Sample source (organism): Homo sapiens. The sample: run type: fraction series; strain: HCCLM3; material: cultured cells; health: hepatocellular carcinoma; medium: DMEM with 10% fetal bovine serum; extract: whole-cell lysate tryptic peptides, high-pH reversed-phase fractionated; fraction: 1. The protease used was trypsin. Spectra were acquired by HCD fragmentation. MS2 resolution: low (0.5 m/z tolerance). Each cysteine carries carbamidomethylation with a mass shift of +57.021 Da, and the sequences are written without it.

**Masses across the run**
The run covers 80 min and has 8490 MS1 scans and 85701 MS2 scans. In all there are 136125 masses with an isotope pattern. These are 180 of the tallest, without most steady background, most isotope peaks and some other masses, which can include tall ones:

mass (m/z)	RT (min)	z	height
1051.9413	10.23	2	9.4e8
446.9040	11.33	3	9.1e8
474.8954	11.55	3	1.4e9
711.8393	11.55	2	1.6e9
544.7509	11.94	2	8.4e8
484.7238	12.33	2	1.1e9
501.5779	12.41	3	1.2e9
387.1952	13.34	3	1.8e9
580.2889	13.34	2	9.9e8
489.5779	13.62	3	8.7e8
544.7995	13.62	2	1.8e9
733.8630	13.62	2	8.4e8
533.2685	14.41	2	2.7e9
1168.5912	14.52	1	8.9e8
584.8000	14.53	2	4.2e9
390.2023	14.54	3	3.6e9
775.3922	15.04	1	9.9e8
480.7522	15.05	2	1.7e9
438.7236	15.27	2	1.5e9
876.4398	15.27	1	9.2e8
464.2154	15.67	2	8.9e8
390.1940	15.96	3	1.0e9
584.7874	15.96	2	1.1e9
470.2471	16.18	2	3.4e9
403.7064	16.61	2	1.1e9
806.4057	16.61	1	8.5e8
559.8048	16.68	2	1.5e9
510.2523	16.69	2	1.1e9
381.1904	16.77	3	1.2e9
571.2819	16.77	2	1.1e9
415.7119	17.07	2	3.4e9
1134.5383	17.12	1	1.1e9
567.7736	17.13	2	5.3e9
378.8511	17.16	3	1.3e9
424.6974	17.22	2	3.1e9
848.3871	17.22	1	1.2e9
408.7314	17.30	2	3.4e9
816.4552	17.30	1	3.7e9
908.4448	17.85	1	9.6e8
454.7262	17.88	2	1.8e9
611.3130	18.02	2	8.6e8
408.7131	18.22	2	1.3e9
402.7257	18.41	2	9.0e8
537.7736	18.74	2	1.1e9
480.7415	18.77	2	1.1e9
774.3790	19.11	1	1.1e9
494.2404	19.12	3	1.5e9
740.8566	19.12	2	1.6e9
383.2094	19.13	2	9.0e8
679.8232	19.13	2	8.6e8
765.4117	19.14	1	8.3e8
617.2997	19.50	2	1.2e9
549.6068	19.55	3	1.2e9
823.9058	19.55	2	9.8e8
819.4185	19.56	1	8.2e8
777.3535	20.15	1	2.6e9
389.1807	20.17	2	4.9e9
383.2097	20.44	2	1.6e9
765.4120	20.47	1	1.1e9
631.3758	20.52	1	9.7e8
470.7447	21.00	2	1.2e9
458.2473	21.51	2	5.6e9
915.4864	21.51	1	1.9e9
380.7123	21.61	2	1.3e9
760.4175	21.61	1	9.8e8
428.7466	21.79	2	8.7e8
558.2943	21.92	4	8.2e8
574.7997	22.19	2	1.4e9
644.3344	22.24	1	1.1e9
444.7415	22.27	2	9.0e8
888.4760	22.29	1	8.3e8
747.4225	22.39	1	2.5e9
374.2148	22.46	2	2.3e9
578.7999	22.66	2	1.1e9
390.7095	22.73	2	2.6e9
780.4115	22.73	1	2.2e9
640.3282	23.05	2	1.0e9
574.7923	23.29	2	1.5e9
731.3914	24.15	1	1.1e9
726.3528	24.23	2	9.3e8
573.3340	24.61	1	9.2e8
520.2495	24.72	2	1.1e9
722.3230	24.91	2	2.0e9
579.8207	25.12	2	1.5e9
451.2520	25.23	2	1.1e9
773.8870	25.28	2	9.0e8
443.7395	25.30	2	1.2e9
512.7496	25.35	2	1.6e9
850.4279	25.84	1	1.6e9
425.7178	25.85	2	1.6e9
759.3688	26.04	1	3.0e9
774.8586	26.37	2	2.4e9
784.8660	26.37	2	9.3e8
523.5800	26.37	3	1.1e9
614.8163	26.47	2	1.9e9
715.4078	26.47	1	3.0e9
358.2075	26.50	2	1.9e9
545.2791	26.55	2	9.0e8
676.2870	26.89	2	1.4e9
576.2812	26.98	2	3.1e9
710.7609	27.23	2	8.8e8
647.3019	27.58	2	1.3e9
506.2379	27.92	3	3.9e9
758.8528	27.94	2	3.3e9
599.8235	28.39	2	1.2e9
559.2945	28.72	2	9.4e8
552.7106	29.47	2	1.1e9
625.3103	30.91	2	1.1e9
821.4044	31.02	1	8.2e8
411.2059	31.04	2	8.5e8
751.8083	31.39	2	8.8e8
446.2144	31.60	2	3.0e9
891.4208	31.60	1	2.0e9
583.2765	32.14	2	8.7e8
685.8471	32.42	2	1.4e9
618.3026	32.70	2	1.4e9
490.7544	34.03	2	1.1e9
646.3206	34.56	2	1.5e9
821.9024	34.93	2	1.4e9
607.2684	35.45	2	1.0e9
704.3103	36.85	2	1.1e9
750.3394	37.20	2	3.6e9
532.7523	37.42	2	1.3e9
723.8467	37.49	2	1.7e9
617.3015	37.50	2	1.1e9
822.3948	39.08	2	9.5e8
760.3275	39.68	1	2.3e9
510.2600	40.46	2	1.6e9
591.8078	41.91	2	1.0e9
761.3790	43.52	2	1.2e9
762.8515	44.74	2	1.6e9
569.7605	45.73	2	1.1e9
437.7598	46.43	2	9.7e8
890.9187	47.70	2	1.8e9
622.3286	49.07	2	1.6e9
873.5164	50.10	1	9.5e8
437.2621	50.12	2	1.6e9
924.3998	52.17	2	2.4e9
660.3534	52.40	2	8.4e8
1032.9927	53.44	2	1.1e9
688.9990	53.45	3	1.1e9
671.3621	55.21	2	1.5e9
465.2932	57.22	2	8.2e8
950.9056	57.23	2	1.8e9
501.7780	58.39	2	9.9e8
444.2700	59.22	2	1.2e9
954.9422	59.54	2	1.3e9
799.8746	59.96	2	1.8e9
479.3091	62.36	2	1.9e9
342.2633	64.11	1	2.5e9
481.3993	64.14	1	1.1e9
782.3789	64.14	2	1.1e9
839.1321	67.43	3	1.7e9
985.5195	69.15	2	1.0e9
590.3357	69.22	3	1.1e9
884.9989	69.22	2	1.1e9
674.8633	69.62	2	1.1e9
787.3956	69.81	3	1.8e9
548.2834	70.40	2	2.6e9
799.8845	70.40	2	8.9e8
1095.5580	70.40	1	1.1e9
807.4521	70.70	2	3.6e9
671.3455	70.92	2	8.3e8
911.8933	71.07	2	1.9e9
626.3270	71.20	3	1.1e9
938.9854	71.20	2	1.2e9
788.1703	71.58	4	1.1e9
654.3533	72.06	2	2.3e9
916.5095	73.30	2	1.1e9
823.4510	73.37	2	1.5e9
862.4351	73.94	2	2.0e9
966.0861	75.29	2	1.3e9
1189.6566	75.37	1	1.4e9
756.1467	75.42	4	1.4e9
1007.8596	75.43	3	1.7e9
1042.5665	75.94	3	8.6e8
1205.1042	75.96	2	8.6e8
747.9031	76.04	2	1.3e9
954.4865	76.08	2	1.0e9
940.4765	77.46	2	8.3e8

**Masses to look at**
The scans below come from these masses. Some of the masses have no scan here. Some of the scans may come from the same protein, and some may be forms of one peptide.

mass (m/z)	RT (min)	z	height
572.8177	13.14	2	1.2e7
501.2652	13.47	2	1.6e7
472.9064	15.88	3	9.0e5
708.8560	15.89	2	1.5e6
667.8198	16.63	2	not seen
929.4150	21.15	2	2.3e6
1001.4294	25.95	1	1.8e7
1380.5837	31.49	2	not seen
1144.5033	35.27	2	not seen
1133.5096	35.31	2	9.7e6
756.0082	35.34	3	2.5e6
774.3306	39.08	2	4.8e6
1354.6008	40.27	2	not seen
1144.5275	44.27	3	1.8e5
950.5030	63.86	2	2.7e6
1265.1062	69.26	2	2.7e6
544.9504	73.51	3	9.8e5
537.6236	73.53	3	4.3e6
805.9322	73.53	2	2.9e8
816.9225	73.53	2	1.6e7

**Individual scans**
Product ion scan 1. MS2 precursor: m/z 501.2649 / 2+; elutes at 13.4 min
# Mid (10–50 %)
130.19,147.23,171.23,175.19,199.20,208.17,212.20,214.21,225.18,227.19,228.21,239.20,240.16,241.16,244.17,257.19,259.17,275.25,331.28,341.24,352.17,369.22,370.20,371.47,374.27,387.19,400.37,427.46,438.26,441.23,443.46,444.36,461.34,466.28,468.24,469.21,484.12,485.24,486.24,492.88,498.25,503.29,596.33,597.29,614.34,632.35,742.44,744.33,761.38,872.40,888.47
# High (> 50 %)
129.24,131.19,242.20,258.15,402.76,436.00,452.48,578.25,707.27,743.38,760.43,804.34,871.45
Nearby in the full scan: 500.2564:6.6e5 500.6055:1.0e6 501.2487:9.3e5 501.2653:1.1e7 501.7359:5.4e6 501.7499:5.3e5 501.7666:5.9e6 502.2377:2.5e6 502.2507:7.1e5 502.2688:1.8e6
Interpreted peaks: 147.23 = y(1) | 214.21 = a(2) | 225.18 = b(2)-NH3 | 242.20 = b(2) | 257.19 = y(2)-H2O | 275.25 = y(2) | 352.17 = b(3)-H2O | 370.20 = b(3) | 374.27 = y(3) | 486.24 = y(4)-NH3 | 503.29 = y(4) | 614.34 = y(5)-H2O | 632.35 = y(5) | 760.43 = y(6) | 761.38 = y(6) M+1 | 888.47 = y(7)
ID: LQQEEVQK
Estimated probability: 0.99

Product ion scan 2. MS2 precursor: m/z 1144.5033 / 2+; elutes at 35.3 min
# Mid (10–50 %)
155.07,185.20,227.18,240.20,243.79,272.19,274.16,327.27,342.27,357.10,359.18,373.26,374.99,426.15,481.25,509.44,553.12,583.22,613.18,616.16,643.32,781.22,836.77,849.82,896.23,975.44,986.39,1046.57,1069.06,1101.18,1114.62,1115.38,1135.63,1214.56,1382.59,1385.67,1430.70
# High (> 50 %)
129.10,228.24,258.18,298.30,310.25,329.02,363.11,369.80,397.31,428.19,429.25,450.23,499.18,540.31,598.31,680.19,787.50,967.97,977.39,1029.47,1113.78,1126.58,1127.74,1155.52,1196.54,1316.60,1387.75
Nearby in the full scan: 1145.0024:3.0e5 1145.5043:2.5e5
Interpreted peaks: 129.10 = y(1)-H2O | 363.11 = y(3) | 450.23 = y(4) | 499.18 = b(6)-H2O | 598.31 = b(7)-H2O | 616.16 = b(7) | 680.19 = y(6) | 1135.63 = p-H2O++ | 1196.54 = b(12) | 1316.60 = y(12) | 1382.59 = b(14) | 1430.70 = y(13)
ID: AAGDTTVIENSDVSPETESSEK and a sodium ion in place of a proton (+21.982 Da), position not fixed by the fragments
Estimated probability: 0.40

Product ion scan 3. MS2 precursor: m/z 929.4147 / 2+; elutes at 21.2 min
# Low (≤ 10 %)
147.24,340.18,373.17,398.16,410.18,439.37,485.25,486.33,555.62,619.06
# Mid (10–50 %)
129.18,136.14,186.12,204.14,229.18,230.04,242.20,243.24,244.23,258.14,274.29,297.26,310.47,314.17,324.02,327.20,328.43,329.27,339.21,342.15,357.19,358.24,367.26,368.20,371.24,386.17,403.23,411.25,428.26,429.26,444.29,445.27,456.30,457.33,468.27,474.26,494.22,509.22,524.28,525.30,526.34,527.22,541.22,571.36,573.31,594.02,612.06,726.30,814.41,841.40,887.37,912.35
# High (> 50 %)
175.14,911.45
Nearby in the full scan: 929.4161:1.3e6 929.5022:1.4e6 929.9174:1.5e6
Interpreted peaks: 129.18 = y(1)-H2O | 136.14 = imm Y | 147.24 = y(1) | 186.12 = y(2)-H2O | 204.14 = y(2) | 367.26 = y(3) | 368.20 = b(4)-H2O | 386.17 = b(4) | 439.37 = b(5)-H2O | 457.33 = b(5) | 468.27 = y(4) | 485.25 = y(9)++ | 525.30 = y(5) | 526.34 = y(5) M+1 | 726.30 = y(7) | 841.40 = y(8)
ID: KTGVAGEDMQDNSGTYGK
Estimated probability: 0.99

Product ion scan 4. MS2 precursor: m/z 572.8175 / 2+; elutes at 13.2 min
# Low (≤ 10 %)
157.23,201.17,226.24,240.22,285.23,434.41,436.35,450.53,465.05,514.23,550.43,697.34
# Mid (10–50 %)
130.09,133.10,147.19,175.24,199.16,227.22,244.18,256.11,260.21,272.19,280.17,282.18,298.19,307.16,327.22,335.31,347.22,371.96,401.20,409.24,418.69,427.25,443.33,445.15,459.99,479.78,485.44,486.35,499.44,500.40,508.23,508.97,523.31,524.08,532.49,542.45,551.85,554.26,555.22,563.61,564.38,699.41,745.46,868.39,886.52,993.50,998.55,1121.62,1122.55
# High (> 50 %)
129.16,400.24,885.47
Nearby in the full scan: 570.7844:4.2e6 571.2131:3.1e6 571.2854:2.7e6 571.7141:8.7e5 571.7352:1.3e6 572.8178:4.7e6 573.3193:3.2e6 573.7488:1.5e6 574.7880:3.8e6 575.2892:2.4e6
Interpreted peaks: 129.16 = y(1)-H2O | 147.19 = y(1) | 201.17 = b(2) | 260.21 = y(2) | 443.33 = b(8)++ | 486.35 = b(4) | 508.23 = y(9)++ | 868.39 = b(8)-NH3 | 885.47 = b(8) | 886.52 = b(8) M+1 | 998.55 = b(9)
ID: EAERASIQIK
Estimated probability: 0.35
Alternatives: EEARLGAASLK - 0.25; RKDPSSVDIK - 0.15

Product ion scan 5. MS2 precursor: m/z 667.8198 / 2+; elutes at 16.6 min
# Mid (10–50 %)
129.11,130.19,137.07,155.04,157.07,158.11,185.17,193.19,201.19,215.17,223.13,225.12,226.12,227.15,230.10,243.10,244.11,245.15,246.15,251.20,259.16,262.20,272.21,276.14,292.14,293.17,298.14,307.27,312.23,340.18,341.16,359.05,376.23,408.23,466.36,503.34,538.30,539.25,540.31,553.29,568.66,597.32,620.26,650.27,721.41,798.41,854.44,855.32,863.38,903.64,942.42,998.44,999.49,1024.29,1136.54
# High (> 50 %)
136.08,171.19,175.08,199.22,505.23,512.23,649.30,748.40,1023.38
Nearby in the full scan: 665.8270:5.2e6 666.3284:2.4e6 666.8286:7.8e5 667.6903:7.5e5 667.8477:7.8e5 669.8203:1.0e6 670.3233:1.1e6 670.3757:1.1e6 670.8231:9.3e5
Interpreted peaks: 157.07 = y(1)-H2O | 158.11 = y(1)-NH3 | 171.19 = a(2) | 175.08 = y(1) | 199.22 = b(2) | 312.23 = b(3) | 376.23 = y(4) | 505.23 = y(5) | 512.23 = y(9)++ | 568.66 = y(10)++ | 620.26 = y(6) | 748.40 = y(7) | 863.38 = y(8) | 942.42 = b(8)-NH3 | 1023.38 = y(9) | 1024.29 = y(9) M+1 | 1136.54 = y(10)
ID: VVICDKDESGGR
Estimated probability: 0.99

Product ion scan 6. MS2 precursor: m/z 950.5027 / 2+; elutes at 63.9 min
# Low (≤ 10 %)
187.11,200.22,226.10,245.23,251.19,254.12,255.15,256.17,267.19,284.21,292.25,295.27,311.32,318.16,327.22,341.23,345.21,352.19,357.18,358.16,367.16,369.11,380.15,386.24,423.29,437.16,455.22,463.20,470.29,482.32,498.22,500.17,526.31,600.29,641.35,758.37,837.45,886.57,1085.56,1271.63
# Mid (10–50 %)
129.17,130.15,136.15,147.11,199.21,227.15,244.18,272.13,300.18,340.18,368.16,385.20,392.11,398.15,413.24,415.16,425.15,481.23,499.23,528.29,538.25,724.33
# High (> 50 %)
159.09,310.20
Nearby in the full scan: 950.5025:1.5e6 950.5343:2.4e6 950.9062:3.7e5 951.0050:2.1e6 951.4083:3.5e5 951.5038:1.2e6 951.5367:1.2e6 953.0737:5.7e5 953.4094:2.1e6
Interpreted peaks: 129.17 = y(1)-H2O | 147.11 = y(1) | 159.09 = imm W | 199.21 = a(2) | 226.10 = y(2)-H2O | 227.15 = b(2) | 244.18 = y(2) | 300.18 = a(3) | 310.20 = b(3)-H2O | 327.22 = y(3)-H2O | 345.21 = y(3) | 357.18 = a(4) | 367.16 = b(4)-H2O | 368.16 = b(4)-NH3 | 369.11 = b(4)-NH3 M+1 | 385.20 = b(4) | 470.29 = a(5) | 481.23 = y(5)-H2O | 498.22 = b(5) | 499.23 = y(5) | 500.17 = y(5) M+1 | 600.29 = y(6) | 758.37 = y(8) | 837.45 = y(16)++ | 1085.56 = y(11) | 1271.63 = y(12)
ID: LLTGLMWAQQGTTPGTPK
Estimated probability: 0.99

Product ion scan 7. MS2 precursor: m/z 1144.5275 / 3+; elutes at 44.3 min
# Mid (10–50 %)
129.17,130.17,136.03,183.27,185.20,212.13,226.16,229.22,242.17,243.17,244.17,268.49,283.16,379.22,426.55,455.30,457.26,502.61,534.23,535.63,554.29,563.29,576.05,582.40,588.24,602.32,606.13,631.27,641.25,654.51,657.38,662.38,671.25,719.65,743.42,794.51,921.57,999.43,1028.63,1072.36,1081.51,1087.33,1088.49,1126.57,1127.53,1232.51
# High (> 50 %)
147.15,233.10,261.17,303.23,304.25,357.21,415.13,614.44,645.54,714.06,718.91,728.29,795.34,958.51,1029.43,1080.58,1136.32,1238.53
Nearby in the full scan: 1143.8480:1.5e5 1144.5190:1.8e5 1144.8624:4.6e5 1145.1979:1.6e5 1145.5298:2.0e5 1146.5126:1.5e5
Interpreted peaks: 136.03 = imm Y | 147.15 = y(1) | 242.17 = y(2)-H2O | 357.21 = y(3) | 614.44 = y(6) | 743.42 = y(7) | 958.51 = y(9) | 1238.53 = b(11)
ID: LPQQDHTTTTDSEMEEPYLQESKEEGAPLK
Estimated probability: 0.90

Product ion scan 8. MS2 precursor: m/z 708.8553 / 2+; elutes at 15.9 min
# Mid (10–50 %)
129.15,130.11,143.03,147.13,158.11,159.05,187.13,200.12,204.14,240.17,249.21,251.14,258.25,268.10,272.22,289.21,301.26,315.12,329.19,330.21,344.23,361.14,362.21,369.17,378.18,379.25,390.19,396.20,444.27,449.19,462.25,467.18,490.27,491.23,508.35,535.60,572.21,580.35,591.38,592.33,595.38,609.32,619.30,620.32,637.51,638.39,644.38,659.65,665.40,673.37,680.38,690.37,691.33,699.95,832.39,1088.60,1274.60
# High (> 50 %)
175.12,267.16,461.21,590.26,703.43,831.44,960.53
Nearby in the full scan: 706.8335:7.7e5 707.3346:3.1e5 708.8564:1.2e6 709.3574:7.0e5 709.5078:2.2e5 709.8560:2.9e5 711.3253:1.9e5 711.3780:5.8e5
Interpreted peaks: 143.03 = b(2) | 158.11 = y(1)-NH3 | 175.12 = y(1) | 200.12 = b(3) | 272.22 = y(2)-NH3 | 289.21 = y(2) | 301.26 = a(4) | 329.19 = b(4) | 390.19 = y(3) | 444.27 = y(4)-NH3 | 461.21 = y(4) | 462.25 = y(4) M+1 | 572.21 = y(5)-H2O | 590.26 = y(5) | 591.38 = y(5) M+1 | 609.32 = y(10)++ | 673.37 = y(12)++ | 699.95 = p-H2O++ | 703.43 = y(6) | 831.44 = y(7) | 832.39 = y(7) M+1 | 960.53 = y(8) | 1088.60 = y(9) | 1274.60 = y(11)
ID: AAGEQEKLEATNR
Estimated probability: 0.99

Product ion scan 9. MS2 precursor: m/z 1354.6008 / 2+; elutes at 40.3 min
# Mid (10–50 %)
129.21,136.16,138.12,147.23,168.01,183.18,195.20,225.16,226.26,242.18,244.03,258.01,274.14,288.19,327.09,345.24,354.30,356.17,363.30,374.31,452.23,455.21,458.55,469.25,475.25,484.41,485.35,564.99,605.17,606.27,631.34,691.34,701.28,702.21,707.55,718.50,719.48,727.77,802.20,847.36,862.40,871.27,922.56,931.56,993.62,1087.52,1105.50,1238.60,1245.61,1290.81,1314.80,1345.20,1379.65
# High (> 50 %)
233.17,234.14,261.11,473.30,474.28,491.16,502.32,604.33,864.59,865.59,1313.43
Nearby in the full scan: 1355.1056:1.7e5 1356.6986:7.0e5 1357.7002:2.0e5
Interpreted peaks: 129.21 = y(1)-H2O | 136.16 = imm Y | 147.23 = y(1) | 183.18 = a(2) | 234.14 = y(2) | 363.30 = y(3) | 491.16 = y(4) | 604.33 = y(5) | 605.17 = y(5) M+1 | 701.28 = b(6)-H2O | 719.48 = b(6) | 864.59 = y(7) | 865.59 = y(7) M+1 | 922.56 = b(16)++ | 993.62 = y(8) | 1105.50 = b(10)-H2O or y(9)-NH3 | 1238.60 = b(11) | 1345.20 = p-H2O++
ID: LPQQDHTTTTDSEMEEPYLQESK via the M+1 peak
Estimated probability: 0.98

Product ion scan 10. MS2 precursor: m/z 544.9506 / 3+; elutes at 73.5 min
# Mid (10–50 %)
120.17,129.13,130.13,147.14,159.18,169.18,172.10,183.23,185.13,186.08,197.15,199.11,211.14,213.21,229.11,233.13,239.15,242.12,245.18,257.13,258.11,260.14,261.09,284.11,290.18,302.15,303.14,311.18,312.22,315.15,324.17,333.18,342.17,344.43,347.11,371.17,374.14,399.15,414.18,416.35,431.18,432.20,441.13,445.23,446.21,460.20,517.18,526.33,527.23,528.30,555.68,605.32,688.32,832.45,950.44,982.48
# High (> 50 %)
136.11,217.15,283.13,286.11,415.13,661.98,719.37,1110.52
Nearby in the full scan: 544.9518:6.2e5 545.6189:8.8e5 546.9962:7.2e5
Interpreted peaks: 120.17 = imm F | 129.13 = y(1)-H2O | 136.11 = imm Y | 147.14 = y(1) | 242.12 = y(2)-H2O | 260.14 = y(2) | 283.13 = a(2) | 311.18 = b(2) | 371.17 = y(6)++ | 527.23 = y(10)++ | 555.68 = y(11)++ or b(11)++ | 605.32 = y(12)++ | 661.98 = y(13)++ | 982.48 = y(9) | 1110.52 = y(11)
ID: YFLVGAGAIGCELLK and a sodium ion in place of a proton (+21.982 Da), position not fixed by the fragments
Estimated probability: 0.90

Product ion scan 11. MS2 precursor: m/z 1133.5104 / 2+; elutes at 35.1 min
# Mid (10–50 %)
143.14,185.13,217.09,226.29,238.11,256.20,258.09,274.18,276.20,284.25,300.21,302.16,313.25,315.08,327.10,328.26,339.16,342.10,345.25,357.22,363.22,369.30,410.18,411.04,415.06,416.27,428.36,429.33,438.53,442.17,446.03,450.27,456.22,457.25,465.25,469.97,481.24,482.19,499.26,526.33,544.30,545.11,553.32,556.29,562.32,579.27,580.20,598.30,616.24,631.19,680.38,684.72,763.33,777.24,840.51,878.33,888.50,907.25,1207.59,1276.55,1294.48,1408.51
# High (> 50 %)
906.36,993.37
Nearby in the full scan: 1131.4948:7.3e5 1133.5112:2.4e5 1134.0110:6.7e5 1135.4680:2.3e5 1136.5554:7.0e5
Interpreted peaks: 143.14 = b(2) | 258.09 = y(2)-H2O | 276.20 = y(2) | 315.08 = b(4) | 345.25 = y(3)-H2O | 363.22 = y(3) | 416.27 = b(5) | 450.27 = y(4) | 499.26 = b(6)-H2O | 562.32 = y(5)-NH3 | 579.27 = y(5) | 598.30 = b(7)-H2O | 616.24 = b(7) | 680.38 = y(6) | 840.51 = b(9)-H2O | 888.50 = y(8)-H2O | 906.36 = y(8) | 907.25 = y(8) M+1 | 993.37 = y(9) | 1207.59 = y(11) | 1276.55 = y(12)-H2O | 1294.48 = y(12) | 1408.51 = y(13)
ID: AAGDTTVIENSDVSPETESSEK
Estimated probability: 0.99

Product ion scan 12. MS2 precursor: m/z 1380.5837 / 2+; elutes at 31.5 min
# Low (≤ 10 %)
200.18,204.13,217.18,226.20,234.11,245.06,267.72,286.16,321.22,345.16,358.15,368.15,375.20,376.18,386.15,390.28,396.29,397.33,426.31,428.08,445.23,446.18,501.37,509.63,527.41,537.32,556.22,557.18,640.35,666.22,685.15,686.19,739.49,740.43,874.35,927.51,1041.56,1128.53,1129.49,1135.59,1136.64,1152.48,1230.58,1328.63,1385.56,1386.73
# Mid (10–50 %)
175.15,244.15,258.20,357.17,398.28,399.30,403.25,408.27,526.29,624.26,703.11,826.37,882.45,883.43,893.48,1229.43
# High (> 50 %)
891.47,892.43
Interpreted peaks: 217.18 = y(2)-NH3 | 226.20 = b(2)-H2O | 234.11 = y(2) | 244.15 = b(2) | 321.22 = y(3) | 357.17 = b(3)-H2O | 375.20 = b(3) | 390.28 = y(4)-H2O | 408.27 = y(4) | 428.08 = b(4)-H2O | 446.18 = b(4) | 537.32 = y(5) | 556.22 = b(5)-H2O | 557.18 = b(5)-NH3 | 624.26 = y(6) | 703.11 = b(6) | 739.49 = y(7) | 826.37 = y(8) | 927.51 = y(9) | 1041.56 = y(10) | 1128.53 = y(11) | 1129.49 = y(11) M+1 | 1229.43 = y(12) or b(11)-H2O | 1328.63 = y(13) | 1385.56 = y(14) | 1386.73 = y(14) M+1
ID: ENMAQESSIQEQGVTSNTSDSESSSK
Estimated probability: 0.99

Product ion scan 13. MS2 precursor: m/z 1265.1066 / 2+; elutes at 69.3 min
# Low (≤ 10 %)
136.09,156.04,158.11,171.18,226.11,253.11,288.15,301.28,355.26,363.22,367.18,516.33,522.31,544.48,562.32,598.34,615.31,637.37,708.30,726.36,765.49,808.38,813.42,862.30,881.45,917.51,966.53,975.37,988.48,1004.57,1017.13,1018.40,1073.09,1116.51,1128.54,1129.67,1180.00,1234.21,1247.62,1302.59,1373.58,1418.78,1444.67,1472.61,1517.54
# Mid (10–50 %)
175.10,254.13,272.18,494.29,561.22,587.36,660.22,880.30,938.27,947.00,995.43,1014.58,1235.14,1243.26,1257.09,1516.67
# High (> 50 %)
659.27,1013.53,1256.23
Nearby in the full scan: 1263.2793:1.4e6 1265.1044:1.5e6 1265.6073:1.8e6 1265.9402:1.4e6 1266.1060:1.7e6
Interpreted peaks: none
ID: not identified

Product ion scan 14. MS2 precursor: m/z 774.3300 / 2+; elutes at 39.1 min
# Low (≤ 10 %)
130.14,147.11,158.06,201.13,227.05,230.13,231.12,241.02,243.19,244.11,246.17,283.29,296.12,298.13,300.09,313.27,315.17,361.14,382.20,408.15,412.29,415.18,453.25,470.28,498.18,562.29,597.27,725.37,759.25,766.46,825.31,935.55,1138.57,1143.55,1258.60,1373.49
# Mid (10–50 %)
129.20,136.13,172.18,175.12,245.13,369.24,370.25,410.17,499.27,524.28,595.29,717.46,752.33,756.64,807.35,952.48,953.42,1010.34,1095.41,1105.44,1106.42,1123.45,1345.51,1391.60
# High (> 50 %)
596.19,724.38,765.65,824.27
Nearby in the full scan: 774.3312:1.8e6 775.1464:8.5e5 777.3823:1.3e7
Interpreted peaks: 136.13 = imm Y | 158.06 = y(1)-NH3 | 172.18 = b(2) | 175.12 = y(1) | 231.12 = a(3) | 241.02 = b(3)-H2O | 244.11 = y(2)-H2O | 245.13 = y(2)-NH3 | 382.20 = a(4) | 408.15 = y(3)-NH3 | 410.17 = b(4) | 453.25 = a(5) | 595.29 = y(5) | 596.19 = b(6) | 597.27 = b(6) M+1 | 717.46 = y(13)++ | 724.38 = y(6) | 725.37 = y(6) M+1 | 765.65 = p-H2O++ | 807.35 = b(8)-NH3 | 824.27 = b(8) | 825.31 = b(8) M+1 | 952.48 = y(8) | 1010.34 = b(10) | 1095.41 = a(11) | 1105.44 = b(11)-H2O | 1123.45 = b(11) | 1138.57 = y(10) | 1345.51 = a(13) | 1373.49 = b(13)
ID: NGSEADIDEGLYSR plus a sodium ion in place of a proton (+21.982 Da), site not determined
Estimated probability: 0.90

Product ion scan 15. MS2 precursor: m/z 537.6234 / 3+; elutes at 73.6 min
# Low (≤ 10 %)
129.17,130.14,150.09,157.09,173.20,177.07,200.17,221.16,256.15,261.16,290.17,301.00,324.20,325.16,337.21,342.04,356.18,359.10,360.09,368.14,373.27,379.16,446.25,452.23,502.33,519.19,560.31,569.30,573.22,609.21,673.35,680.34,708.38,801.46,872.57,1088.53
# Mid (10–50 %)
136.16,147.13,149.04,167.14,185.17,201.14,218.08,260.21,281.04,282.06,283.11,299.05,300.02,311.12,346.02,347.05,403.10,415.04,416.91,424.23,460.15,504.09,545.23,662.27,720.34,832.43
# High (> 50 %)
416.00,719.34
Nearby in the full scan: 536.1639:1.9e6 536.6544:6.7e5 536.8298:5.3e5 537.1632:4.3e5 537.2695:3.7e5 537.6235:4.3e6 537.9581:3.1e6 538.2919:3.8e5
Compared with scan 10, the neutral mass is about 21.98 Da lighter. Shared peaks include that scan's b(2), y(1) and y(2). Shifted by that mass, divided by the ion's charge: that scan's y(6)++ to 360.09, y(11) to 1088.53.
Interpreted peaks: 129.17 = y(1)-H2O | 136.16 = imm Y | 147.13 = y(1) | 260.21 = y(2) | 311.12 = b(2) | 356.18 = y(3)-NH3 | 360.09 = y(6)++ | 373.27 = y(3) | 424.23 = b(3) | 452.23 = y(8)++ | 502.33 = y(4) | 545.23 = y(11)++ | 662.27 = y(5) | 708.38 = b(7) | 719.34 = y(6) | 720.34 = y(6) M+1 | 832.43 = y(7) | 1088.53 = y(11)
ID: YFLVGAGAIGCELLK
Estimated probability: 0.99

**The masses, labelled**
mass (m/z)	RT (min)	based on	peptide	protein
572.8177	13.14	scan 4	EAERASIQIK (only a guess)	-
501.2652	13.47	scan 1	LQQEEVQK	KTN1
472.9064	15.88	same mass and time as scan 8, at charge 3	AAGEQEKLEATNR	DHX16
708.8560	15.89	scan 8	AAGEQEKLEATNR	DHX16
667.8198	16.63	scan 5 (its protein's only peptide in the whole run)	VVICDKDESGGR	HSD17B14 (rests on one peptide)
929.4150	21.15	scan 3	KTGVAGEDMQDNSGTYGK	PRKCD
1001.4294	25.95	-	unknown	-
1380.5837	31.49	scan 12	ENMAQESSIQEQGVTSNTSDSESSSK	DLG3 (or a close relative)
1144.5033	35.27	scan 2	AAGDTTVIENSDVSPETESSEK and a sodium ion in place of a proton (+21.982 Da), position not fixed by the fragments (only a guess)	KTN1, if the peptide is right
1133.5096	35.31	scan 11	AAGDTTVIENSDVSPETESSEK	KTN1
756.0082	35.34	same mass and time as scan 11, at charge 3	AAGDTTVIENSDVSPETESSEK	KTN1
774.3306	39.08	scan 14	NGSEADIDEGLYSR with a sodium ion in place of a proton (+21.982 Da) (unlocalised)	UBA1
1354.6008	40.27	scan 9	LPQQDHTTTTDSEMEEPYLQESK via the M+1 peak	PHC2
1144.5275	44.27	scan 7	LPQQDHTTTTDSEMEEPYLQESKEEGAPLK	PHC2
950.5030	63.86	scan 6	LLTGLMWAQQGTTPGTPK	MOGS
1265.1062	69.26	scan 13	unknown	-
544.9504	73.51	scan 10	YFLVGAGAIGCELLK + a sodium ion in place of a proton (+21.982 Da) (site open)	UBA1
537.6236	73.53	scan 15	YFLVGAGAIGCELLK	UBA1
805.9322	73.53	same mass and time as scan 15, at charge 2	YFLVGAGAIGCELLK	UBA1
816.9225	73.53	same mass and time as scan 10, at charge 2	YFLVGAGAIGCELLK plus a sodium ion in place of a proton (+21.982 Da), site not determined	UBA1

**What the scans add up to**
- Scans 1 and 11: 2 peptides of Kinectin (KTN1, Q86UP2). These scans cover residues 469-476 and 1300-1321 of its 1357 residues. Scan 2 may belong here too.
- Scans 7 and 9: 2 peptides of Polyhomeotic-like protein 2 (PHC2, Q8IXK0). These scans cover residues 610-639 of its 858 residues.
- Scans 10, 14 and 15: 2 peptides of Ubiquitin-like modifier-activating enzyme 1 (UBA1, P22314). These scans cover residues 44-57 and 471-485 of its 1058 residues.